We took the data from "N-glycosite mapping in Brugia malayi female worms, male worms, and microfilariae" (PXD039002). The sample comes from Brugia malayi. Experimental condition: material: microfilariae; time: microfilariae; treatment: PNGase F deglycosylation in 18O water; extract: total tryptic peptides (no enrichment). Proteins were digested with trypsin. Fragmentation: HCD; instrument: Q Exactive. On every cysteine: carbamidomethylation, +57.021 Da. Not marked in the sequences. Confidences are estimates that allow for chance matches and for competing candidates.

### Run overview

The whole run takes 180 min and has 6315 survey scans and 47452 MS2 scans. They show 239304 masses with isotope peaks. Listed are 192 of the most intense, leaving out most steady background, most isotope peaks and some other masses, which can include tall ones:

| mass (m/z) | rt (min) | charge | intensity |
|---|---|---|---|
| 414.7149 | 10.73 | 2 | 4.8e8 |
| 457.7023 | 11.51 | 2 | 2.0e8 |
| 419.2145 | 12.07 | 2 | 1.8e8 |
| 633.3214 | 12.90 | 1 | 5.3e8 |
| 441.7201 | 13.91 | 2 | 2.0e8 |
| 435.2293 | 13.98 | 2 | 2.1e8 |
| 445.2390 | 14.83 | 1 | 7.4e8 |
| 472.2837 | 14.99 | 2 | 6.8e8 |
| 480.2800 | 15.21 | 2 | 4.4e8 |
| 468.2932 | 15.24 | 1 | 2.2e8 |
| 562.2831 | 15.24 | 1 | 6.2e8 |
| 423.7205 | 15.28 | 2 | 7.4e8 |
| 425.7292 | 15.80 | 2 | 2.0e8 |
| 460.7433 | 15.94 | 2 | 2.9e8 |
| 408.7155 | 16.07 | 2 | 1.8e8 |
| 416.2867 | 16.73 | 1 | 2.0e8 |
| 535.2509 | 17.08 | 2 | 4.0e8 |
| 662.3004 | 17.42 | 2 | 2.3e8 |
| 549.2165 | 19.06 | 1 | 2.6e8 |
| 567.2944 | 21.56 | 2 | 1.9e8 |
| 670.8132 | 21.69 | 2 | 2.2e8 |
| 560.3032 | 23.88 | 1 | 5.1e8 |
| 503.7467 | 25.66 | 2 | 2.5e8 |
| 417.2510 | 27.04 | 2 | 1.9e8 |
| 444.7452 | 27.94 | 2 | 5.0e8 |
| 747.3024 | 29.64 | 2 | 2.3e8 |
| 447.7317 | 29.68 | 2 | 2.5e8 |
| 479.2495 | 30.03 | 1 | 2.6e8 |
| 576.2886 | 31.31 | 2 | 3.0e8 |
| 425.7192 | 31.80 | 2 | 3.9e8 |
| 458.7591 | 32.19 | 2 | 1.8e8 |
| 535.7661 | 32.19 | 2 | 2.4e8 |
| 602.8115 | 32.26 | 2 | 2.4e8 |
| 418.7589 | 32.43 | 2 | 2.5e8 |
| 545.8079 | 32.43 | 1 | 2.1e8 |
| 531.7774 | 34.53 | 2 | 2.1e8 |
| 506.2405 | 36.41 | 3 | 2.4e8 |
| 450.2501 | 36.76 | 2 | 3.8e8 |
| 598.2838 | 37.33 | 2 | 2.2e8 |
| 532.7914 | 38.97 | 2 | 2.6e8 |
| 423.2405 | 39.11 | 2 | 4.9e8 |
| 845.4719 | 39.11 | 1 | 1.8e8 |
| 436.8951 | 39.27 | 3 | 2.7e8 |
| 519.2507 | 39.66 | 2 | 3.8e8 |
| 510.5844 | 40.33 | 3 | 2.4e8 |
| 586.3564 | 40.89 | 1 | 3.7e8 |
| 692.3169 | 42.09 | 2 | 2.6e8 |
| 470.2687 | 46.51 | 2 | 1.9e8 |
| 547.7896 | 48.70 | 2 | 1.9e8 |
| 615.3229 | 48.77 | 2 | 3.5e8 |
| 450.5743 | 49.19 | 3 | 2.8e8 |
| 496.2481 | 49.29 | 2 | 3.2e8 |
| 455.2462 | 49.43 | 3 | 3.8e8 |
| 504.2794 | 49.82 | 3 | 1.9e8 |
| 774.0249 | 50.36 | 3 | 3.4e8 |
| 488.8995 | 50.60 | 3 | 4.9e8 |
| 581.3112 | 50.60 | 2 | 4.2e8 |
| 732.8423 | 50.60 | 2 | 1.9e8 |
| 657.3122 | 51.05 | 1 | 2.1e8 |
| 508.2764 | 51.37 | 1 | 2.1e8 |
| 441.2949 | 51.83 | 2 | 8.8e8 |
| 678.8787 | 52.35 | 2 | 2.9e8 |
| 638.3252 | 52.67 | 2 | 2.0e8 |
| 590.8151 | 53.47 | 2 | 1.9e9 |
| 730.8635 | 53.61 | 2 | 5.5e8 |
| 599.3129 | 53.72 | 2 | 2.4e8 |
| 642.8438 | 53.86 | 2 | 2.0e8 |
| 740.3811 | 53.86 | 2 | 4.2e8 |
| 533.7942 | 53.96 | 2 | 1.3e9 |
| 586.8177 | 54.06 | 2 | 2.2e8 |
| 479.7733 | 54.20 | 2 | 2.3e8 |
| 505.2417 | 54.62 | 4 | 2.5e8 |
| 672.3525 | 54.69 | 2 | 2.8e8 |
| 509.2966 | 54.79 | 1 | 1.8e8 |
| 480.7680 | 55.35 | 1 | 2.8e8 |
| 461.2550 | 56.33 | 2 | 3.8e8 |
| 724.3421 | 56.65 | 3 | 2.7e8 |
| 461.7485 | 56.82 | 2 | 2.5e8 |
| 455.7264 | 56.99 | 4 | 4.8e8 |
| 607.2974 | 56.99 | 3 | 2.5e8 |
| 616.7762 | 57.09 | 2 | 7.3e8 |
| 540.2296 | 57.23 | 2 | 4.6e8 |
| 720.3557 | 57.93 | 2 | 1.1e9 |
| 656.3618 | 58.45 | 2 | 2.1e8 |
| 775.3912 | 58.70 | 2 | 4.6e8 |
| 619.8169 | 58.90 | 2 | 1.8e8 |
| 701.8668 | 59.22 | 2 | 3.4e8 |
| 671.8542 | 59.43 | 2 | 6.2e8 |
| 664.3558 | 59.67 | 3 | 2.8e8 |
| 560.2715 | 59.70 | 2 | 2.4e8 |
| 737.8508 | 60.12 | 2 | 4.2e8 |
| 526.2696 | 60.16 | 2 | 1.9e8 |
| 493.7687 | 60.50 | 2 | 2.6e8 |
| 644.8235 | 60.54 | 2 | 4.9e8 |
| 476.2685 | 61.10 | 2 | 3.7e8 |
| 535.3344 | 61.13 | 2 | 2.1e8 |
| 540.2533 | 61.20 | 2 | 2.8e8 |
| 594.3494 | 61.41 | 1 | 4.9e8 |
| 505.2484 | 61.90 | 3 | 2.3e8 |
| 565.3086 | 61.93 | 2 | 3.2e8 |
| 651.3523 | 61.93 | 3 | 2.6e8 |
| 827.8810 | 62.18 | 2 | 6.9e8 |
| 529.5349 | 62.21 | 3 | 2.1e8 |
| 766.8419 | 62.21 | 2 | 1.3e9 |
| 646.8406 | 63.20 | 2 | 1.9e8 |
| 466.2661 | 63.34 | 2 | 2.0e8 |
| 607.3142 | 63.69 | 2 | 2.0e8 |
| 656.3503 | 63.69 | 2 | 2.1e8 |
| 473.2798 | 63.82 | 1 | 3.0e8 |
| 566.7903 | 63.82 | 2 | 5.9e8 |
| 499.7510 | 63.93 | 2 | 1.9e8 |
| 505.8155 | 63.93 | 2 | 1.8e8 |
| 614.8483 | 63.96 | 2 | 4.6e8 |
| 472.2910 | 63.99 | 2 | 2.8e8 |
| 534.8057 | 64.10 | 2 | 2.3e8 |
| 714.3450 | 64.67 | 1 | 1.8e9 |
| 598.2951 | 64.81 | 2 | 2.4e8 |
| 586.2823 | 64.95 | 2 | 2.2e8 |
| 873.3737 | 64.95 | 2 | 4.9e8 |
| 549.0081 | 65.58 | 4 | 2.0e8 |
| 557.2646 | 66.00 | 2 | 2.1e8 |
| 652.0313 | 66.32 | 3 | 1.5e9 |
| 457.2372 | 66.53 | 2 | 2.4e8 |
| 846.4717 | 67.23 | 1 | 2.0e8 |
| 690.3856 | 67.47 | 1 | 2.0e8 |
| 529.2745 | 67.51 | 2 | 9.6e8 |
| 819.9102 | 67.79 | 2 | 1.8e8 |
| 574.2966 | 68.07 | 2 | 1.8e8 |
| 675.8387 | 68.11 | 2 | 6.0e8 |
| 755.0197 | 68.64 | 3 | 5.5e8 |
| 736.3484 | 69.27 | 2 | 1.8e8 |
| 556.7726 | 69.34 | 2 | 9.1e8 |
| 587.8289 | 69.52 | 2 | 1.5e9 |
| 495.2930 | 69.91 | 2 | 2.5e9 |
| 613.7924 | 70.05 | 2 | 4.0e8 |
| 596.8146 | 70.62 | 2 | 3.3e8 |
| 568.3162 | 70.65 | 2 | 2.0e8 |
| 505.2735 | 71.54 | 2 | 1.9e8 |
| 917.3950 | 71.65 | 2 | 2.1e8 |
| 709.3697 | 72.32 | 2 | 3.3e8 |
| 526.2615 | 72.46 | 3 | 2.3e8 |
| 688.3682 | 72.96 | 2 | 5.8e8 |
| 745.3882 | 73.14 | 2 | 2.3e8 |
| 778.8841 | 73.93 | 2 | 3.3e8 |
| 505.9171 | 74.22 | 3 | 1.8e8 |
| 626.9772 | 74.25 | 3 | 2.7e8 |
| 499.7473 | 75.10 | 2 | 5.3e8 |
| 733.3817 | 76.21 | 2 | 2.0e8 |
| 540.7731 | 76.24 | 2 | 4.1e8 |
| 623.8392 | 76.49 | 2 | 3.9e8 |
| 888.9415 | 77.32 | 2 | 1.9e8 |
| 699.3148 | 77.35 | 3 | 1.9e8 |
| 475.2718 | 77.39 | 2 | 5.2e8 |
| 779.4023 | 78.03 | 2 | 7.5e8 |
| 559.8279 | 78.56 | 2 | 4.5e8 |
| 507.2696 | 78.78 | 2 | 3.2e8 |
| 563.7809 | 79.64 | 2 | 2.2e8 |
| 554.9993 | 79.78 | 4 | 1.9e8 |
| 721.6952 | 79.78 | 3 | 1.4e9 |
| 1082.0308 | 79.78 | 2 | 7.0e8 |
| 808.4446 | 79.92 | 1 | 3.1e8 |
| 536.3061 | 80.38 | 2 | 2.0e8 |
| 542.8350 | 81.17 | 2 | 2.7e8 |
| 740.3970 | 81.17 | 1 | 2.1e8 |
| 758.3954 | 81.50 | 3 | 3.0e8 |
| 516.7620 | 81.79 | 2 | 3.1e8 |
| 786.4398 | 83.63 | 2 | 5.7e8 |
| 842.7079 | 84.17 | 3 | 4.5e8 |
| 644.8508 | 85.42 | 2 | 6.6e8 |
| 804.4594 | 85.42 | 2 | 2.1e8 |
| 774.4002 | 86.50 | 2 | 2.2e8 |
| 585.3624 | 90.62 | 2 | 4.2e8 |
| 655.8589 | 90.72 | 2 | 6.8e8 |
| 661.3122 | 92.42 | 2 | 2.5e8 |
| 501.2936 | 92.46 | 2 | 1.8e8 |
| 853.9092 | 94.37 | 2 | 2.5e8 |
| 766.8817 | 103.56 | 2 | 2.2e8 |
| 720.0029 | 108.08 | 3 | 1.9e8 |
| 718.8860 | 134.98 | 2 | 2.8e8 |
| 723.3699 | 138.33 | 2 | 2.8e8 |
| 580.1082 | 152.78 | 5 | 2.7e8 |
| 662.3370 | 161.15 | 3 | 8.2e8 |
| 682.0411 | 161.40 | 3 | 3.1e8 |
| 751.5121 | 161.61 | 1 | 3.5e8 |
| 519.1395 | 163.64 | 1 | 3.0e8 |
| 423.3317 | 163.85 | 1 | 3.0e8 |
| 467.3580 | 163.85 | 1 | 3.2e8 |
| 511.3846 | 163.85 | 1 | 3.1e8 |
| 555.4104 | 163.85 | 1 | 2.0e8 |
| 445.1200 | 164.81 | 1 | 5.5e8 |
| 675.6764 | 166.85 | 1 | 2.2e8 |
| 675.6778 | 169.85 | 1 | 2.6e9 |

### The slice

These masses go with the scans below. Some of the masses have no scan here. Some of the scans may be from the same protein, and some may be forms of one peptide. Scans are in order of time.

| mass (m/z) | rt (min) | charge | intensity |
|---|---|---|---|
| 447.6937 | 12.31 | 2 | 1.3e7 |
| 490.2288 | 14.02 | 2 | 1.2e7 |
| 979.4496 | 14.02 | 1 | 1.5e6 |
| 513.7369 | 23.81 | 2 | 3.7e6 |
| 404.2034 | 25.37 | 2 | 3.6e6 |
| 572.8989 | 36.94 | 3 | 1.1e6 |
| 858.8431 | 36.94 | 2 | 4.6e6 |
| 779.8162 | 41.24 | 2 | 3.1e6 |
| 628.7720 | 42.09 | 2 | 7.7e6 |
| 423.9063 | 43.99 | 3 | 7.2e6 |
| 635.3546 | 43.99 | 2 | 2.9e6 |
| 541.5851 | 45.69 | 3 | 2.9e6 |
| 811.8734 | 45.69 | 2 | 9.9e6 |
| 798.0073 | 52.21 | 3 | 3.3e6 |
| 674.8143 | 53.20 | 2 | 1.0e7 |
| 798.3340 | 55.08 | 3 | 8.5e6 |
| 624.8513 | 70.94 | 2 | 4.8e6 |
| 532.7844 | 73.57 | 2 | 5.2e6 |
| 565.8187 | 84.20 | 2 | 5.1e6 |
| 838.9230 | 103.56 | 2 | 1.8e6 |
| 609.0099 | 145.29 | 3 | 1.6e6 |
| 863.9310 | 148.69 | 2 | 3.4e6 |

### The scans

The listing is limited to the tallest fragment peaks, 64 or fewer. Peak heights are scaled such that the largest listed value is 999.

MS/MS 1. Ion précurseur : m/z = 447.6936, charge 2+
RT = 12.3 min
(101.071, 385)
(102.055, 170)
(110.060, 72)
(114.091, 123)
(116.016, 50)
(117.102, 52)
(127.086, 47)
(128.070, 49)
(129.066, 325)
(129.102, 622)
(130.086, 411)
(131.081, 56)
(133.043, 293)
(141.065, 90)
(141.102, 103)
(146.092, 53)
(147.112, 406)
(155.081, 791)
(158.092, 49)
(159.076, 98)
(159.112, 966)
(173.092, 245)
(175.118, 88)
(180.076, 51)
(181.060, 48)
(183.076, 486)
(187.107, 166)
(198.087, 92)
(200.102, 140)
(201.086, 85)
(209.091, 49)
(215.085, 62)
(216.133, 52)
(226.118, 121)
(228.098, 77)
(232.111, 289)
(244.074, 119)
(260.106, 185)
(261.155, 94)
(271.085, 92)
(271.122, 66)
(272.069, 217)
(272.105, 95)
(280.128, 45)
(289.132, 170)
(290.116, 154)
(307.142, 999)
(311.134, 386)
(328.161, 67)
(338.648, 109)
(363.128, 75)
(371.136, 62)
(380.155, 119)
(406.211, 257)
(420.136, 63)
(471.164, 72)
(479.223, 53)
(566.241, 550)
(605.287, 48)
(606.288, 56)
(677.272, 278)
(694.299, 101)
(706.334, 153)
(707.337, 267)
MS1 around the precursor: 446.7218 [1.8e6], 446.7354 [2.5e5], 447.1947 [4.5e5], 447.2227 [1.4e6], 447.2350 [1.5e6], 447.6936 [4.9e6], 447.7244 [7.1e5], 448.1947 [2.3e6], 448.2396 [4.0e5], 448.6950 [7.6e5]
Peak labels:
147.112	y1 +K
307.142	y2 +C
406.211	y3 +V
566.241	y4 +C
694.299	y5 +Q
201.086	b2 +EA
129.102	y1-H2O
130.086	y1-NH3
289.132	y2-H2O
290.116	y2-NH3
677.272	y5-NH3
183.076	b2-H2O
311.134	b3-H2O
471.164	b4-H2O
102.055	a1
173.092	a2
420.136	internal CVC
101.071	immonium Q
133.043	immonium C(cam)
Proposed sequence: EAQCVCK (almost certain)
From: EGF-like domain containing protein (Bma-mup-4, A0A4E9F8X6)

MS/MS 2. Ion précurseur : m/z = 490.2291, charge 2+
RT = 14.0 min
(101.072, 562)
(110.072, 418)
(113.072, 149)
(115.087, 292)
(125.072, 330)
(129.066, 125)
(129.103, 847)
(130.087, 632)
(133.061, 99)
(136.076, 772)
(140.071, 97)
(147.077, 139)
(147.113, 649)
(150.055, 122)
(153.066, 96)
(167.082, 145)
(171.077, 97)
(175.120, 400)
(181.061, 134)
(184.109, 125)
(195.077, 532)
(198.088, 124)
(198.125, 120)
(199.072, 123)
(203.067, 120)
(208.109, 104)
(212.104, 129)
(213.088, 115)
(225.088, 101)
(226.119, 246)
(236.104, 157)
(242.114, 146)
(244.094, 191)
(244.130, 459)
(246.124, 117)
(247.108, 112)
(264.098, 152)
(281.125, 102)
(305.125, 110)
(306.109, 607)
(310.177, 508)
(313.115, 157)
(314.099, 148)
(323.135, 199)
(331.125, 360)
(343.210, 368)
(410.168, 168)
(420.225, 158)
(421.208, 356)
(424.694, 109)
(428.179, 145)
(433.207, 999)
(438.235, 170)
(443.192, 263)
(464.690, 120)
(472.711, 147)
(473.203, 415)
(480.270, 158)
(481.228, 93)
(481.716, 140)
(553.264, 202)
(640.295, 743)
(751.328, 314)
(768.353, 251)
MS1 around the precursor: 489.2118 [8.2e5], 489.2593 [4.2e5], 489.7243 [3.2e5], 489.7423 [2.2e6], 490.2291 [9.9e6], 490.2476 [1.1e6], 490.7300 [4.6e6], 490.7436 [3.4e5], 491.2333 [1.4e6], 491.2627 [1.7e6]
Peak labels:
147.113	y1 +K
310.177	y2 +Y
438.235	y3 +Q
553.264	y4 +D
640.295	y5 +S
768.353	y6 +Q
433.207	y7++ +P
212.104	b2 +NP
129.103	y1-H2O
130.087	y1-NH3
420.225	y3-H2O
421.208	y3-NH3
751.328	y6-NH3
424.694	y7-NH3++
195.077	b2-NH3
323.135	b3-NH3
410.168	b4-NH3
184.109	a2
481.228	precursor-H2O++
481.716	precursor-NH3++
198.125	internal PQ-CO
203.067	internal SD
226.119	internal PQ
244.094	internal DQ
313.115	internal QSD-H2O
331.125	internal QSD
428.179	internal PQSD
101.072	immonium Q
136.076	immonium Y
Proposed sequence: NPQSDQYK (almost certain)
From: EGF-like domain containing protein (Bma-mup-4, A0A4E9F8X6)

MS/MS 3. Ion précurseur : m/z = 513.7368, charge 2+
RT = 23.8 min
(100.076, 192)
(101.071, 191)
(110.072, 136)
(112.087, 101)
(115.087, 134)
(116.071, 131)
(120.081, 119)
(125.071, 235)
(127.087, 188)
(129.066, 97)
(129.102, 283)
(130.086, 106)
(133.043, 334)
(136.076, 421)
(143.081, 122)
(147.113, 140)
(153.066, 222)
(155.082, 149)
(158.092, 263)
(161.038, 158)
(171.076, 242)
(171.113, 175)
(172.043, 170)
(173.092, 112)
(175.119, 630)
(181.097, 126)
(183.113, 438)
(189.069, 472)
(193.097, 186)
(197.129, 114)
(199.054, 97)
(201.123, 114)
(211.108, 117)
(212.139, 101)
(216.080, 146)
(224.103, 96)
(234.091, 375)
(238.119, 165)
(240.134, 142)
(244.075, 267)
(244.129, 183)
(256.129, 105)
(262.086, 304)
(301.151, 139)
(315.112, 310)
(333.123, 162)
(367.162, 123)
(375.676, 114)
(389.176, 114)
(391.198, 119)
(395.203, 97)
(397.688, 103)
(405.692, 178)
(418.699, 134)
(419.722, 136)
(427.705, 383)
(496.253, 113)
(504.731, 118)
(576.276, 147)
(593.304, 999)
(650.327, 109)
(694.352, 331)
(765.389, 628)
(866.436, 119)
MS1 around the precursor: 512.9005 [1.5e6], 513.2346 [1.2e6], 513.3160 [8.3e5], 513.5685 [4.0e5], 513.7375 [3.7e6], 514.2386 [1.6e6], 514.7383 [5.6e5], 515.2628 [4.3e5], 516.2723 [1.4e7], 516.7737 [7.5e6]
Peak labels:
175.119	y1 +R
395.203	y3 +GY
496.253	y4 +T
593.304	y5 +P
694.352	y6 +T
765.389	y7 +A
866.436	y8 +T
262.086	b2 +CT
333.123	b3 +A
158.092	y1-NH3
576.276	y5-NH3
244.075	b2-H2O
315.112	b3-H2O
133.043	a1
234.091	a2
504.731	precursor-H2O++
155.082	internal TA-H2O
173.092	internal TA
238.119	internal PTG-H2O
256.129	internal PTG
112.087	immonium R-NH3
136.076	immonium Y
Proposed sequence: CTATPTGYR (almost certain)
From: EGF-like domain containing protein (Bma-mup-4, A0A4E9F8X6)

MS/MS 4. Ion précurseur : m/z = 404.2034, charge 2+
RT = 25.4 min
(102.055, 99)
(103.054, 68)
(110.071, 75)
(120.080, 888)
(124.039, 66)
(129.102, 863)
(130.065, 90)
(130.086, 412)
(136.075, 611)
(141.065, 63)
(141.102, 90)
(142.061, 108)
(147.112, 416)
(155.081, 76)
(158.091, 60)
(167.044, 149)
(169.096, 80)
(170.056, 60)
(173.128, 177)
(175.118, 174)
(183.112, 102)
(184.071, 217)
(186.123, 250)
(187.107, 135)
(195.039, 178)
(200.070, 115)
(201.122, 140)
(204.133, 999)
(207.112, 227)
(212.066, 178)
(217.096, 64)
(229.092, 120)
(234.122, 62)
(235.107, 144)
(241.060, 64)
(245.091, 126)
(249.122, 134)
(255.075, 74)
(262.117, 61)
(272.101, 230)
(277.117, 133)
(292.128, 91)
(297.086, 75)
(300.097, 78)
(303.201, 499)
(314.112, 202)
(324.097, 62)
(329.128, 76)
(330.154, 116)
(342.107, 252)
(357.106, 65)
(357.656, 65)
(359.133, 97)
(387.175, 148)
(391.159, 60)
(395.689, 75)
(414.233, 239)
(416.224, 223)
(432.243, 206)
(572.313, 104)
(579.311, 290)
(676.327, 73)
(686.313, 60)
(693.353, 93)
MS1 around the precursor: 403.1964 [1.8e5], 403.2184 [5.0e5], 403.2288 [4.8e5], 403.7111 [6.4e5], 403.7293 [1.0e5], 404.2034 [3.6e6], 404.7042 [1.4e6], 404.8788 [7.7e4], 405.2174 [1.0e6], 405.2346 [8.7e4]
Peak labels:
147.112	y1 +K
204.133	y2 +G
303.201	y3 +V
432.243	y4 +E
579.311	y5 +F
693.353	y6 +N
229.092	b2 +NN
129.102	y1-H2O
130.086	y1-NH3
186.123	y2-H2O
187.107	y2-NH3
414.233	y4-H2O
676.327	y6-NH3
212.066	b2-NH3
359.133	b3-NH3
395.689	precursor-NH3++
234.122	internal NF-CO
249.122	internal FE-CO
262.117	internal NF
277.117	internal FE
391.159	internal NFE
102.055	immonium E
120.080	immonium F
Proposed sequence: NNFEVGK (almost certain)
From: EGF-like domain containing protein (Bma-mup-4, A0A4E9F8X6)

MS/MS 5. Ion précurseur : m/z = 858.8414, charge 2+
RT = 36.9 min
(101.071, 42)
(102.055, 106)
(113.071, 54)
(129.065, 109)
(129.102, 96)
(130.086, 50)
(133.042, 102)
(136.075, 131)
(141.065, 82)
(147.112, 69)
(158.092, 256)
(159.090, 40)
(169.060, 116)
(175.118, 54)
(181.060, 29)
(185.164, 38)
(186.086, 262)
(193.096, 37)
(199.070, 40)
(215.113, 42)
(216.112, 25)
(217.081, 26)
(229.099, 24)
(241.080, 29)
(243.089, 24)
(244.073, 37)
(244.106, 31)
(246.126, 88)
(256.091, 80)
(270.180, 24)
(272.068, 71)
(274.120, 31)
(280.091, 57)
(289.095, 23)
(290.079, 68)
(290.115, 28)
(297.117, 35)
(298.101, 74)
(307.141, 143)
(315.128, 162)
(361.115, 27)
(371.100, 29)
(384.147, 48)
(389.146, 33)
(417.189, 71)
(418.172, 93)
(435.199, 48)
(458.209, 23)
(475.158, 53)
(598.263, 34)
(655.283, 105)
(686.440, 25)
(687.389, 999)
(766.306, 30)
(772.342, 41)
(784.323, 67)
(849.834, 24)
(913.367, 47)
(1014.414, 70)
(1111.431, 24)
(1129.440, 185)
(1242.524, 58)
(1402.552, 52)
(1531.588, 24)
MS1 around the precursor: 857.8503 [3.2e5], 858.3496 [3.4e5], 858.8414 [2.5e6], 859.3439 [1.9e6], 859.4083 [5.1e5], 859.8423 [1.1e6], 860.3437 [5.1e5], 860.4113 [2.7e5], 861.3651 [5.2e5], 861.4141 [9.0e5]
Peak labels:
147.112	y1 +K
307.141	y2 +C
435.199	y3 +Q
598.263	y4 +Y
655.283	y5 +G
784.323	y6 +E
913.367	y7 +E
1014.414	y8 +T
1129.440	y9 +D
1242.524	y10 +I
1402.552	y11 +C
1531.588	y12 +E
766.306	y12++
186.086	b2 +NA
315.128	b3 +E
475.158	b4 +C
129.102	y1-H2O
130.086	y1-NH3
290.115	y2-NH3
417.189	y3-H2O
418.172	y3-NH3
1111.431	y9-H2O
169.060	b2-NH3
297.117	b3-H2O
298.101	b3-NH3
158.092	a2
849.834	precursor-H2O++
199.070	internal DT-H2O
217.081	internal DT
246.126	internal CI-CO
272.068	internal EC-H2O
274.120	internal CI
289.095	internal QC
290.079	internal EC
361.115	internal AEC
389.146	internal CID
101.071	immonium Q
102.055	immonium E
133.042	immonium C(cam)
136.075	immonium Y
Proposed sequence: NAECIDTEEGYQCK (highly likely)
From: EGF-like domain containing protein (Bma-mup-4, A0A4E9F8X6)

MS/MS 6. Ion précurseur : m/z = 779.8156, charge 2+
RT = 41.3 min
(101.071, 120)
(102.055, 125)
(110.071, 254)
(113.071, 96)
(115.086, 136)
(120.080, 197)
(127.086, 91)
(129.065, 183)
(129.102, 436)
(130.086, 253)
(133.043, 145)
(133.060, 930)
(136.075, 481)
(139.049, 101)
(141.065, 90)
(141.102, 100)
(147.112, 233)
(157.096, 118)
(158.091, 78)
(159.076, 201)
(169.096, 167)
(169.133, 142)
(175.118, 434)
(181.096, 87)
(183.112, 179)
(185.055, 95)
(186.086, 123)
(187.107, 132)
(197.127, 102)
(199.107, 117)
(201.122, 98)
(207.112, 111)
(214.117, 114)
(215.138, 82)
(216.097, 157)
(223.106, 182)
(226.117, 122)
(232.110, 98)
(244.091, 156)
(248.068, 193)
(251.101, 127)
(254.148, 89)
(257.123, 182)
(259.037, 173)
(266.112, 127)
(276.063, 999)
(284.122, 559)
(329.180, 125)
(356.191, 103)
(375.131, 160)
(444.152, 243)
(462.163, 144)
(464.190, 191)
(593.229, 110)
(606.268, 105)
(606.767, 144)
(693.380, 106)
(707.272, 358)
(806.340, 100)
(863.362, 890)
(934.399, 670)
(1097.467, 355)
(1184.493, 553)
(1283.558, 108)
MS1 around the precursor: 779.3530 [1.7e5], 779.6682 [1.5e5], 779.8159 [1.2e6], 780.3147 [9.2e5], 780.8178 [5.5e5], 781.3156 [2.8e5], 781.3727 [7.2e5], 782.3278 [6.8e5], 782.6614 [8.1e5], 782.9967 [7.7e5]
Peak labels:
175.118	y1 +R
464.190	y3 +CE
593.229	y4 +E
707.272	y5 +N
806.340	y6 +V
863.362	y7 +G
934.399	y8 +A
1097.467	y9 +Y
1184.493	y10 +S
1283.558	y11 +V
276.063	b2 +DC
375.131	b3 +V
462.163	b4 +S
158.091	y1-NH3
444.152	b4-H2O
248.068	a2
101.071	internal AG-CO
129.065	internal AG
129.102	internal GV-CO
157.096	internal GV
169.096	internal VS-H2O
187.107	internal VS
214.117	internal VN
216.097	internal NE-CO
223.106	internal SY-CO
244.091	internal NE
251.101	internal SY
102.055	immonium E
133.043	immonium C(cam)
136.075	immonium Y
Proposed sequence: DCVSYAGVNECER (almost certain)
From: EGF-like domain containing protein (Bma-mup-4, A0A4E9F8X6)

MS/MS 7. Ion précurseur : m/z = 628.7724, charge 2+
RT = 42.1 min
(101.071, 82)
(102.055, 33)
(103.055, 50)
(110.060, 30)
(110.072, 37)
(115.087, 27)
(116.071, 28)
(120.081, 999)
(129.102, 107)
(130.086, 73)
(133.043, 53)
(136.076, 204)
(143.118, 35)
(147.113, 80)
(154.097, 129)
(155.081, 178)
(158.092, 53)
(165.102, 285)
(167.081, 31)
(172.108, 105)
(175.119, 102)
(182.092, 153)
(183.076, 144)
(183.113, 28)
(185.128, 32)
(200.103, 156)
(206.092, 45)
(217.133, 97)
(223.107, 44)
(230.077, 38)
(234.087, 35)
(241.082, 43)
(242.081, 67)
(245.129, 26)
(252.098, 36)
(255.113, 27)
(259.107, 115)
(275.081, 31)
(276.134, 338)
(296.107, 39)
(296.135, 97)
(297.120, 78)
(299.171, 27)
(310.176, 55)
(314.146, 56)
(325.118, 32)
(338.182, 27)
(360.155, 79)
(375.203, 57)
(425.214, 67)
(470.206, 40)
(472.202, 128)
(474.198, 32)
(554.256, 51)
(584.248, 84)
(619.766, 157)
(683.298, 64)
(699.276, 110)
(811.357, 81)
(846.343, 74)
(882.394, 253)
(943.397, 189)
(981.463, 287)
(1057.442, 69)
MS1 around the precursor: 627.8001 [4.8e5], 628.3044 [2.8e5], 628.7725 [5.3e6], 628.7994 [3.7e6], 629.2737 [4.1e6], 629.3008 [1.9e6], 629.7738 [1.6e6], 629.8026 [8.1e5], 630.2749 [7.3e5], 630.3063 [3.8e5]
Peak labels:
147.113	y1 +K
310.176	y2 +Y
470.206	y3 +C
584.248	y4 +N
699.276	y5 +D
846.343	y6 +F
943.397	y7 +P
472.202	y7++
1057.442	y8 +N
200.103	b2 +QA
314.146	b3 +N
129.102	y1-H2O
130.086	y1-NH3
182.092	b2-H2O
183.076	b2-NH3
296.135	b3-H2O
297.120	b3-NH3
101.071	a1
172.108	a2
619.766	precursor-H2O++
217.133	internal PF-CO
230.077	internal DN
245.129	internal PF
275.081	internal NC
360.155	internal PFD
474.198	internal NPFD
120.081	immonium F
133.043	immonium C(cam)
136.076	immonium Y
Proposed sequence: QANPFDNCYK (almost certain)
From: EGF-like domain containing protein (Bma-mup-4, A0A4E9F8X6)

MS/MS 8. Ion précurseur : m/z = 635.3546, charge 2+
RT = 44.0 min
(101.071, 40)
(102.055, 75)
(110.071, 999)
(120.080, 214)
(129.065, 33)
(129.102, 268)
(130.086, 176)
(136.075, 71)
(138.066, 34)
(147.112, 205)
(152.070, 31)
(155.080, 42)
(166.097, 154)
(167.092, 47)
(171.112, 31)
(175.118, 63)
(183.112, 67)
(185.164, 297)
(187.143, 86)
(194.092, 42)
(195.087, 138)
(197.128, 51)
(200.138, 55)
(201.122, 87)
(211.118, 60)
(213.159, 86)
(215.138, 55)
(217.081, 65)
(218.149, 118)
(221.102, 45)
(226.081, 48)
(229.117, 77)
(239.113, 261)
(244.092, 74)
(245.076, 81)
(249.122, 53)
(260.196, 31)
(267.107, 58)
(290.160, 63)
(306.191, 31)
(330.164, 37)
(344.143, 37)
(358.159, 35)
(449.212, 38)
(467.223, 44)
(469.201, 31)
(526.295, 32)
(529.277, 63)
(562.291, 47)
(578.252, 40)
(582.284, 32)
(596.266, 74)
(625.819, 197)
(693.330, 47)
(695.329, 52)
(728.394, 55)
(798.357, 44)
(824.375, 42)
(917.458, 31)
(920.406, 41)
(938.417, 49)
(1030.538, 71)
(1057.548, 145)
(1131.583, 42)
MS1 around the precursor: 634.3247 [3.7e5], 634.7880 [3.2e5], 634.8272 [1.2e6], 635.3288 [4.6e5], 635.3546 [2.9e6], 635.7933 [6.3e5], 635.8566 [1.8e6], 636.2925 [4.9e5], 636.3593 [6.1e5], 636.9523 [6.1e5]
Peak labels:
147.112	y1 +K
260.196	y2 +I
526.295	y4 +HE
728.394	y6 +TT
1057.548	y9 +TDI
529.277	y9++
213.159	b2 +VI
129.102	y1-H2O
130.086	y1-NH3
185.164	a2
330.164	internal ITD
469.201	internal TTHE
102.055	immonium E
110.071	immonium H
Proposed sequence: VITDITTHEIK (almost certain)
From: EGF-like domain containing protein (Bma-mup-4, A0A4E9F8X6)

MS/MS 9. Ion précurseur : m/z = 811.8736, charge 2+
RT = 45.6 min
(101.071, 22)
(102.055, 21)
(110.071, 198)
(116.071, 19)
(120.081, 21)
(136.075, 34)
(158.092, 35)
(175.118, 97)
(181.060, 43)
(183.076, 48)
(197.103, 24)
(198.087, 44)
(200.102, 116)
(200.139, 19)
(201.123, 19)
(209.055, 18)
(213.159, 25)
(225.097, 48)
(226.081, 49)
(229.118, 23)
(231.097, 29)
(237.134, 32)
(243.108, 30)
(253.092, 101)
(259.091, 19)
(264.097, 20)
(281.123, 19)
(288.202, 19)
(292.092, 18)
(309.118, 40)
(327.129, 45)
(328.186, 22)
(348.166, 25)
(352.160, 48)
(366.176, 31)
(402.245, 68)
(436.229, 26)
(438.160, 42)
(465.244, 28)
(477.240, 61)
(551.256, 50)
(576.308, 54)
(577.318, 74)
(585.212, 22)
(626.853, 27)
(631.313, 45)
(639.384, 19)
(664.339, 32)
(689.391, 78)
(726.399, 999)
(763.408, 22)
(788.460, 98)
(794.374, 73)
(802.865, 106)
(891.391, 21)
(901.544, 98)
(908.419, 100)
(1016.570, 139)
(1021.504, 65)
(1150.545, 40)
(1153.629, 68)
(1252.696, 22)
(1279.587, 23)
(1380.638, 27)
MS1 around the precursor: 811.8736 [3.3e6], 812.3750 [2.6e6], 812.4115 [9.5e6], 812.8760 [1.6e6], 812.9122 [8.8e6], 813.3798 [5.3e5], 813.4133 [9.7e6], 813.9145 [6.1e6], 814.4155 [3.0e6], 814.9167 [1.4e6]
Peak labels:
175.118	y1 +R
288.202	y2 +L
402.245	y3 +N
631.313	y5 +ND
794.374	y6 +Y
908.419	y7 +N
1021.504	y8 +L
1150.545	y9 +E
1279.587	y10 +E
1380.638	y11 +T
243.108	b2 +QN
158.092	y1-NH3
891.391	y7-NH3
225.097	b2-H2O
226.081	b2-NH3
327.129	b3-NH3
585.212	b5-NH3
101.071	a1
802.865	precursor-H2O++
102.055	immonium E
136.075	immonium Y
Proposed sequence: QNTEELNYNDNLR (almost certain)
From: EGF-like domain containing protein (Bma-mup-4, A0A4E9F8X6)

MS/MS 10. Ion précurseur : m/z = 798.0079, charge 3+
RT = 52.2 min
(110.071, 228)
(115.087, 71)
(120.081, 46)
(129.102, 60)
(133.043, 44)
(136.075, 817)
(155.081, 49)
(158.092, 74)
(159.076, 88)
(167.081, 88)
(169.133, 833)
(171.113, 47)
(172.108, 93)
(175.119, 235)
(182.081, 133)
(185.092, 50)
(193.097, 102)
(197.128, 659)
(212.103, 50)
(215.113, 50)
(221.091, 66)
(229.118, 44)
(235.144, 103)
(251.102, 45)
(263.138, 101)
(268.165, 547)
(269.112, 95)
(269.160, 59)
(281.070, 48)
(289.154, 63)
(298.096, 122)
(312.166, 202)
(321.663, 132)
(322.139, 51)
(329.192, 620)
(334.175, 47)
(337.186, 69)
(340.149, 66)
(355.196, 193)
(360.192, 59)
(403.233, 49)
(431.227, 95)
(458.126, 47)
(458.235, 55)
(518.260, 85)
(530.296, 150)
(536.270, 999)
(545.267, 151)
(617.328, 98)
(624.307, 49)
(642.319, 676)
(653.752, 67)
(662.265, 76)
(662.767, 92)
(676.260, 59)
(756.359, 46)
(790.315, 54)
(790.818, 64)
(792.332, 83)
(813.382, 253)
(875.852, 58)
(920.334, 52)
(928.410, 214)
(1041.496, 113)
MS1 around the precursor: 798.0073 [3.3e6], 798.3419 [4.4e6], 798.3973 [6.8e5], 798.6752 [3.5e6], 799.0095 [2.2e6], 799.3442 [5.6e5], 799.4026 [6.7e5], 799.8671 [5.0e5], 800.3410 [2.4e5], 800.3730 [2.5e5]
Peak labels:
175.119	y1 +R
329.192	y3 +PG
458.235	y4 +E
545.267	y5 +S
642.319	y6 +P
321.663	y6++
756.359	y7 +N
813.382	y8 +G
928.410	y9 +D
1041.496	y10 +L
171.113	b2 +IG
334.175	b3 +Y
920.334	b7
676.260	b11++
790.315	b13++ +LD
875.852	b15++ +GN
158.092	y1-NH3
215.113	y2-NH3
312.166	y3-NH3
624.307	y6-H2O
792.332	precursor-NH3+++
155.081	internal PG
167.081	internal PS-H2O
185.092	internal PS
193.097	internal GY-CO
212.103	internal PN
221.091	internal GY
229.118	internal LD
298.096	internal CH
458.126	internal CHC
110.071	immonium H
133.043	immonium C(cam)
136.075	immonium Y
790.818	b13++ M+1
Proposed sequence: IGYECHCPNGYLDGNPSEPGR (almost certain)
From: EGF-like domain containing protein (Bma-mup-4, A0A4E9F8X6)

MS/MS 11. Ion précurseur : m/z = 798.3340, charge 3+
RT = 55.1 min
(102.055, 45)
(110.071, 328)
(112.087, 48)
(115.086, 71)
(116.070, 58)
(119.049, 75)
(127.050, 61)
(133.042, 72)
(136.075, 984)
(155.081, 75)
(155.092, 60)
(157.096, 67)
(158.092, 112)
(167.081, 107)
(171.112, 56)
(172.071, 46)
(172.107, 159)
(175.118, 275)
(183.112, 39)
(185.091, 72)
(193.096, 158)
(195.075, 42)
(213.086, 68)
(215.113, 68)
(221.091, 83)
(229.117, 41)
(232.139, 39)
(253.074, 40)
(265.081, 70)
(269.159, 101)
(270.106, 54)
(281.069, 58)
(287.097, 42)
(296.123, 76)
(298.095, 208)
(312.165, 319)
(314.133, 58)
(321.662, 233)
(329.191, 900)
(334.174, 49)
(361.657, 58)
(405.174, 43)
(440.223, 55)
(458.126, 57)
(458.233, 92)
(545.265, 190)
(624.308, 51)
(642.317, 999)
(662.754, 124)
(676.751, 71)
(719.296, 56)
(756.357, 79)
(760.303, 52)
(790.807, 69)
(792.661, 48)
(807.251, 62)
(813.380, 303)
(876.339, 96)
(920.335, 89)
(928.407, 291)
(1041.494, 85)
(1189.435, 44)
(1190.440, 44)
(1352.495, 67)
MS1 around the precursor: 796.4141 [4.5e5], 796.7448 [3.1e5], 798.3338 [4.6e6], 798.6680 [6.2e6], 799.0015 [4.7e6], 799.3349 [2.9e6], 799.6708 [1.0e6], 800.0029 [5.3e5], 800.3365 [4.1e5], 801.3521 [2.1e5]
Relative to scan 10, this peptide measures about 0.98 Da heavier. Shared peaks include scan 10's y4, y5, y6, y6++, y7, y8, y9 and y10. Shifted by that mass, divided by the ion's charge: scan 10's b11++ to 676.751, b13++ to 790.807, b15++ to 876.339.
Peak labels:
175.118	y1 +R
232.139	y2 +G
329.191	y3 +P
458.233	y4 +E
545.265	y5 +S
642.317	y6 +P
321.662	y6++
756.357	y7 +N
813.380	y8 +G
928.407	y9 +D
1041.494	y10 +L
171.112	b2 +IG
334.174	b3 +Y
760.303	b6 +ECH
920.335	b7 +C
1189.435	b10 +PN[Deamidated]G
1352.495	b11 +Y
676.751	b11++
790.807	b13++ +LD
876.339	b15++ +GN
158.092	y1-NH3
215.113	y2-NH3
312.165	y3-NH3
440.223	y4-H2O
624.308	y6-H2O
792.661	precursor-NH3+++
155.081	internal PG
157.096	internal PS-CO
167.081	internal PS-H2O
172.071	internal GN
185.091	internal PS
193.096	internal GY-CO
213.086	internal PN[Deamidated]
221.091	internal GY
229.117	internal LD
270.106	internal PN[Deamidated]G
287.097	internal DGN
296.123	internal PSE-H2O
298.095	internal CH
314.133	internal PSE
458.126	internal CHC
102.055	immonium E
110.071	immonium H
112.087	immonium R-NH3
133.042	immonium C(cam)
136.075	immonium Y
1190.440	b10 M+1
Proposed sequence: IGYECHCPN[Deamidated]GYLDGNPSEPGR (highly likely)
From: EGF-like domain containing protein (Bma-mup-4, A0A4E9F8X6)

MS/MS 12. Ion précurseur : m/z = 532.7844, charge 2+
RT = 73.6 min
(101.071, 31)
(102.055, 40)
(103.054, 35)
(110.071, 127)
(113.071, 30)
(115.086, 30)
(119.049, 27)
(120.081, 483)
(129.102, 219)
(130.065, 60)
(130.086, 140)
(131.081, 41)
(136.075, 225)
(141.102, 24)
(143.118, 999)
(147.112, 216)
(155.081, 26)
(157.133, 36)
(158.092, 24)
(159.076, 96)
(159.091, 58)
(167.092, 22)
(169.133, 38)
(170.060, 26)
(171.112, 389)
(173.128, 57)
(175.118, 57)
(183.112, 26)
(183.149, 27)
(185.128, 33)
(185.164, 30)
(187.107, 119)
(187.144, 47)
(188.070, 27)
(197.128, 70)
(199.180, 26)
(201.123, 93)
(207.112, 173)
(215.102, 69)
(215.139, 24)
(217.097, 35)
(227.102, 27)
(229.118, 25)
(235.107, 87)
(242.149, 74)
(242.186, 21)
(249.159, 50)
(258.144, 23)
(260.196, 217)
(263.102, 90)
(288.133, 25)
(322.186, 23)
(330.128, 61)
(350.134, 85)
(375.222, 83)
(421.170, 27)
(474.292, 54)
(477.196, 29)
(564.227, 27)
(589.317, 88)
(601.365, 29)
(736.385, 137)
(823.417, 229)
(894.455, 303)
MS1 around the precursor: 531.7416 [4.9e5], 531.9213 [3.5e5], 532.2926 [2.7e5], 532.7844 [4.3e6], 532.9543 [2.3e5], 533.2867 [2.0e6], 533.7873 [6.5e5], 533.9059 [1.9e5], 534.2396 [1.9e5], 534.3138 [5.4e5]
Peak labels:
147.112	y1 +K
260.196	y2 +L
375.222	y3 +D
474.292	y4 +V
589.317	y5 +D
736.385	y6 +F
823.417	y7 +S
894.455	y8 +A
171.112	b2 +GL
242.149	b3 +A
129.102	y1-H2O
130.086	y1-NH3
242.186	y2-H2O
143.118	a2
131.081	internal AS-CO
157.133	internal LA-CO
159.076	internal AS
185.128	internal LA
187.107	internal DV-CO
201.123	internal DL-CO
207.112	internal SF-CO
215.102	internal DV
217.097	internal SF-H2O
229.118	internal DL
235.107	internal SF
263.102	internal FD
330.128	internal DVD
350.134	internal SFD
421.170	internal ASFD
477.196	internal FDVD
120.081	immonium F
Proposed sequence: GLASFDVDLK (almost certain)
From: Density-regulated protein (Bm14035, A0A0K0J012)

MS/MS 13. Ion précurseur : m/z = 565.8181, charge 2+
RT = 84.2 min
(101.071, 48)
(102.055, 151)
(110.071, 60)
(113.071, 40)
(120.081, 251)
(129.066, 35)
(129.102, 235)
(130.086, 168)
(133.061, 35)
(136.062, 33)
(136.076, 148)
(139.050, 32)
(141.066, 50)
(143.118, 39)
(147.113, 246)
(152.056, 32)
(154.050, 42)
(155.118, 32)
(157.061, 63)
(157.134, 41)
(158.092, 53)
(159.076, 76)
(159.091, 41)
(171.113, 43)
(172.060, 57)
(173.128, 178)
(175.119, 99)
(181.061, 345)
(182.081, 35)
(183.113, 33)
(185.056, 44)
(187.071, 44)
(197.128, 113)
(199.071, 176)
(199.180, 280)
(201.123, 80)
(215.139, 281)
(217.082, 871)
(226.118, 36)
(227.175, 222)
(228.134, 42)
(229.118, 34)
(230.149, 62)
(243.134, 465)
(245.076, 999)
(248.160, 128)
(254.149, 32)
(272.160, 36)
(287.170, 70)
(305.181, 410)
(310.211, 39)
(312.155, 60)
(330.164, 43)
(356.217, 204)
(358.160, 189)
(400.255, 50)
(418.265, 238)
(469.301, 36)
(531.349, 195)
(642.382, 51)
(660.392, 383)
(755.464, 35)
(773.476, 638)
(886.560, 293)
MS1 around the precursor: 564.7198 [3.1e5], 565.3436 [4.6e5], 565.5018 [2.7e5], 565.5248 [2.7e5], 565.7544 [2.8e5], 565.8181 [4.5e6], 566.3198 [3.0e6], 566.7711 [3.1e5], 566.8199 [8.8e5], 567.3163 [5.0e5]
Peak labels:
147.113	y1 +K
248.160	y2 +T
305.181	y3 +G
418.265	y4 +I
531.349	y5 +I
660.392	y6 +E
773.476	y7 +L
886.560	y8 +I
245.076	b2 +DE
358.160	b3 +I
129.102	y1-H2O
130.086	y1-NH3
230.149	y2-H2O
287.170	y3-H2O
400.255	y4-H2O
642.382	y6-H2O
755.464	y7-H2O
217.082	a2
330.164	a3
141.066	internal GT-H2O
143.118	internal IG-CO
159.076	internal GT
171.113	internal IG
199.180	internal IL-CO
215.139	internal EI-CO
227.175	internal IL
243.134	internal EI
254.149	internal IGT-H2O
272.160	internal IGT
356.217	internal EIL
469.301	internal ILEI
102.055	immonium E
Proposed sequence: DEILEIIGTK (almost certain)
From: Density-regulated protein (Bm14035, A0A0K0J012)

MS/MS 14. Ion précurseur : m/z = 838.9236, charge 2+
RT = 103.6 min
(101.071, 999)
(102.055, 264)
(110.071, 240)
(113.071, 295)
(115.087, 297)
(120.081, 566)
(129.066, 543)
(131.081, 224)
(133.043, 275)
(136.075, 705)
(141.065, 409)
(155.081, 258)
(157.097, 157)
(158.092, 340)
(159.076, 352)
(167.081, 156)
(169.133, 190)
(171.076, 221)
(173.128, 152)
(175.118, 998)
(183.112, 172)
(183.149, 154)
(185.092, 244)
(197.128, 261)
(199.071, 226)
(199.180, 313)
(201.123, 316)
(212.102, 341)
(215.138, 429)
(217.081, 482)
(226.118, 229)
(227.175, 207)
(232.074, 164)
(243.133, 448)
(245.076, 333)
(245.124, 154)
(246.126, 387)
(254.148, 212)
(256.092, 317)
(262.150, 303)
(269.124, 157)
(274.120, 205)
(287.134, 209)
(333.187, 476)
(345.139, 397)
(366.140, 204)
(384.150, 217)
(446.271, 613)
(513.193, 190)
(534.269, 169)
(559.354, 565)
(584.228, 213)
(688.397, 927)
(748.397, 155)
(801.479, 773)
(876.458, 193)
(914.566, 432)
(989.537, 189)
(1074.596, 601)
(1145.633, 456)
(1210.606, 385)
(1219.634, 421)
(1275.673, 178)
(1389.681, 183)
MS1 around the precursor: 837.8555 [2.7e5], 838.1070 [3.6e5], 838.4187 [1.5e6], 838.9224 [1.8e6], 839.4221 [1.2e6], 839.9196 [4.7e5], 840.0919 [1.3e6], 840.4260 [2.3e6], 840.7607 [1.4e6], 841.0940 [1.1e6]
Peak labels:
175.118	y1 +R
534.269	y4 +IMD
748.397	y6 +TI
876.458	y7 +Q
989.537	y8 +L
1219.634	y10 +TE
217.081	b2 +TD
345.139	b3 +Q
158.092	y1-NH3
199.071	b2-H2O
101.071	immonium Q
102.055	immonium E
Proposed sequence: TDQITELQTIIMDR (highly likely)
From: Bm2806 (Bm2806, A0A0K0J7J4)

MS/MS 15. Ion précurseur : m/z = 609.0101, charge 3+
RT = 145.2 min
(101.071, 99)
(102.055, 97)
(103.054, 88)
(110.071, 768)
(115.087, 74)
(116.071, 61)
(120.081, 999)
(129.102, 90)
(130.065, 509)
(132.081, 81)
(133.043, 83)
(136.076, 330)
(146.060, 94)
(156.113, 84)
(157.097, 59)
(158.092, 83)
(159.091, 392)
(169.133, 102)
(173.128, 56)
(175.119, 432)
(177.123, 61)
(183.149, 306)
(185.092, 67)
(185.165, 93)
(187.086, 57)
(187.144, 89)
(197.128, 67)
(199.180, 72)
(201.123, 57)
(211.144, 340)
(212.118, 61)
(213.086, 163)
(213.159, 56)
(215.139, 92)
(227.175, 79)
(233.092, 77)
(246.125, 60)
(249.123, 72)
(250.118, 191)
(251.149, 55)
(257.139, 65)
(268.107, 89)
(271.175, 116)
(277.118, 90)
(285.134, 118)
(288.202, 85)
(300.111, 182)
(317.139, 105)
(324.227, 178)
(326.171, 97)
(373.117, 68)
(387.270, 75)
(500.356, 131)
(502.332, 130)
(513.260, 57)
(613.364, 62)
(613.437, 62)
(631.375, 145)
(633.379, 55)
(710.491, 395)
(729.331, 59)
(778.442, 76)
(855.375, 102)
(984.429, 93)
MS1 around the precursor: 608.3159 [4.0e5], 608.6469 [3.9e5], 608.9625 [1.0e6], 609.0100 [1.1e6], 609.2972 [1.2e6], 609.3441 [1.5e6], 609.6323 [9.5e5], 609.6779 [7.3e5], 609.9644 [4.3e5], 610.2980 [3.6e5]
Peak labels:
175.119	y1 +R
288.202	y2 +I
387.270	y3 +V
500.356	y4 +L
613.437	y5 +L
710.491	y6 +P
317.139	b2 +CR
513.260	b4 +PV
729.331	b6 +ES
158.092	y1-NH3
271.175	y2-NH3
300.111	b2-NH3
984.429	b8-H2O
133.043	a1
324.227	internal LPL
326.171	internal PVE
102.055	immonium E
159.091	immonium W
Proposed sequence: CRPVESWSLPLLVIR (almost certain)
From: EGF-like domain containing protein (Bma-mup-4, A0A4E9F8X6)

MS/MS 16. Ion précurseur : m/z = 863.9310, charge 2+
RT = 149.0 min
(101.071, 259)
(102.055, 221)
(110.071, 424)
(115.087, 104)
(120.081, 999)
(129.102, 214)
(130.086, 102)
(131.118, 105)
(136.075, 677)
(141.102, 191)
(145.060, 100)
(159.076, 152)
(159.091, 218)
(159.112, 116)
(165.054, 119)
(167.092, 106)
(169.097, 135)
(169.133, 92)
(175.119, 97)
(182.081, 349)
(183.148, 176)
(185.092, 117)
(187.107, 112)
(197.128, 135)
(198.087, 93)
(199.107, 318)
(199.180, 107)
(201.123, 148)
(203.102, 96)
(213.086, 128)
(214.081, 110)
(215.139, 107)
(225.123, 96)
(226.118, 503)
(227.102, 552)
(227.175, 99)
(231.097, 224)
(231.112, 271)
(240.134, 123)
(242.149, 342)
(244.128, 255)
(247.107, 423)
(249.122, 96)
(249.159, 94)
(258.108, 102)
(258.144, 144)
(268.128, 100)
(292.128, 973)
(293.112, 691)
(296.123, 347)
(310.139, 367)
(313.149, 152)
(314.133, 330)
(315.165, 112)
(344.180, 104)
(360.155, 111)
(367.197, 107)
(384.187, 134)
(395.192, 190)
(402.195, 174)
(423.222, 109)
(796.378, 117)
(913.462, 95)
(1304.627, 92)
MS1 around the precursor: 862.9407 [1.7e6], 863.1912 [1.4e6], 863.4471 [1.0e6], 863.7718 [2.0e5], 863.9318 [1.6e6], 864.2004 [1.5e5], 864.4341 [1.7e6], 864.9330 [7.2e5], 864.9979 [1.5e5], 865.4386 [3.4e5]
Peak labels:
182.081	y1 +Y
310.139	y2 +Q
423.222	y3 +L
913.462	y7
145.060	b2 +GS
244.128	b3 +V
315.165	b4 +A
402.195	b5 +S
1304.627	b13
292.128	y2-H2O
293.112	y2-NH3
226.118	b3-H2O
384.187	b5-H2O
796.378	b9-H2O
240.134	internal SVA-H2O
258.144	internal SVA
296.123	internal SPE-H2O
314.133	internal SPE
344.180	internal TEL
101.071	immonium Q
102.055	immonium E
120.081	immonium F
136.075	immonium Y
Proposed sequence: GSVASPESVFTELLQY (almost certain)
From: EGF-like domain containing protein (Bma-mup-4, A0A4E9F8X6)

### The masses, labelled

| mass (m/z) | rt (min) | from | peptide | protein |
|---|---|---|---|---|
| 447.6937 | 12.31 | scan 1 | EAQCVCK | Bma-mup-4 |
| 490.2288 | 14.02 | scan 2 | NPQSDQYK | Bma-mup-4 |
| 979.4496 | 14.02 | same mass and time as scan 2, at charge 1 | NPQSDQYK | Bma-mup-4 |
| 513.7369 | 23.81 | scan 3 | CTATPTGYR | Bma-mup-4 |
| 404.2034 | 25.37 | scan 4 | NNFEVGK | Bma-mup-4 |
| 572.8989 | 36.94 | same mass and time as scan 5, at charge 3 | NAECIDTEEGYQCK | Bma-mup-4 |
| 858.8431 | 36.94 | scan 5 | NAECIDTEEGYQCK | Bma-mup-4 |
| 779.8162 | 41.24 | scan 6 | DCVSYAGVNECER | Bma-mup-4 |
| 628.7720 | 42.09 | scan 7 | QANPFDNCYK | Bma-mup-4 |
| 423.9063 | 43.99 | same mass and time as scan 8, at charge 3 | VITDITTHEIK | Bma-mup-4 |
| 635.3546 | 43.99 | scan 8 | VITDITTHEIK | Bma-mup-4 |
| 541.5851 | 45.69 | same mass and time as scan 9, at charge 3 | QNTEELNYNDNLR | Bma-mup-4 |
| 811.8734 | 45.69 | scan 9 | QNTEELNYNDNLR | Bma-mup-4 |
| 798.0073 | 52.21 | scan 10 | IGYECHCPNGYLDGNPSEPGR | Bma-mup-4 |
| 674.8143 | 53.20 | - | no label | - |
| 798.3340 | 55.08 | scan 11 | IGYECHCPN[Deamidated]GYLDGNPSEPGR | Bma-mup-4 |
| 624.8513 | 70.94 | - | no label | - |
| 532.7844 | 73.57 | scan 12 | GLASFDVDLK | Density-regulated protein (A0A0K0J012) |
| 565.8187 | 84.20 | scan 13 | DEILEIIGTK | Density-regulated protein (A0A0K0J012) |
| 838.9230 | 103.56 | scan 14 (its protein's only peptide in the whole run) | TDQITELQTIIMDR | Bm2806 (A0A0K0J7J4) (rests on one peptide) |
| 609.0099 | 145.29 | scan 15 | CRPVESWSLPLLVIR | Bma-mup-4 |
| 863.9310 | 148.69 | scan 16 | GSVASPESVFTELLQY | Bma-mup-4 |

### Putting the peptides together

- Scans 1, 2, 3, 4, 5, 6, 7, 8, 9, 10, 11, 15 and 16: 12 peptides of EGF-like domain containing protein (Bma-mup-4, A0A4E9F8X6). These scans cover residues 1227-1240, 1298-1333, 1389-1404, 1409-1415, 1424-1433, 1442-1450, 1468-1480, 1544-1550, 1600-1620 and 1765-1775 of its 1920 residues.
- Scans 12 and 13: 2 peptides of Density-regulated protein (Bm14035, A0A0K0J012). These scans cover residues 116-125 and 155-164 of its 181 residues.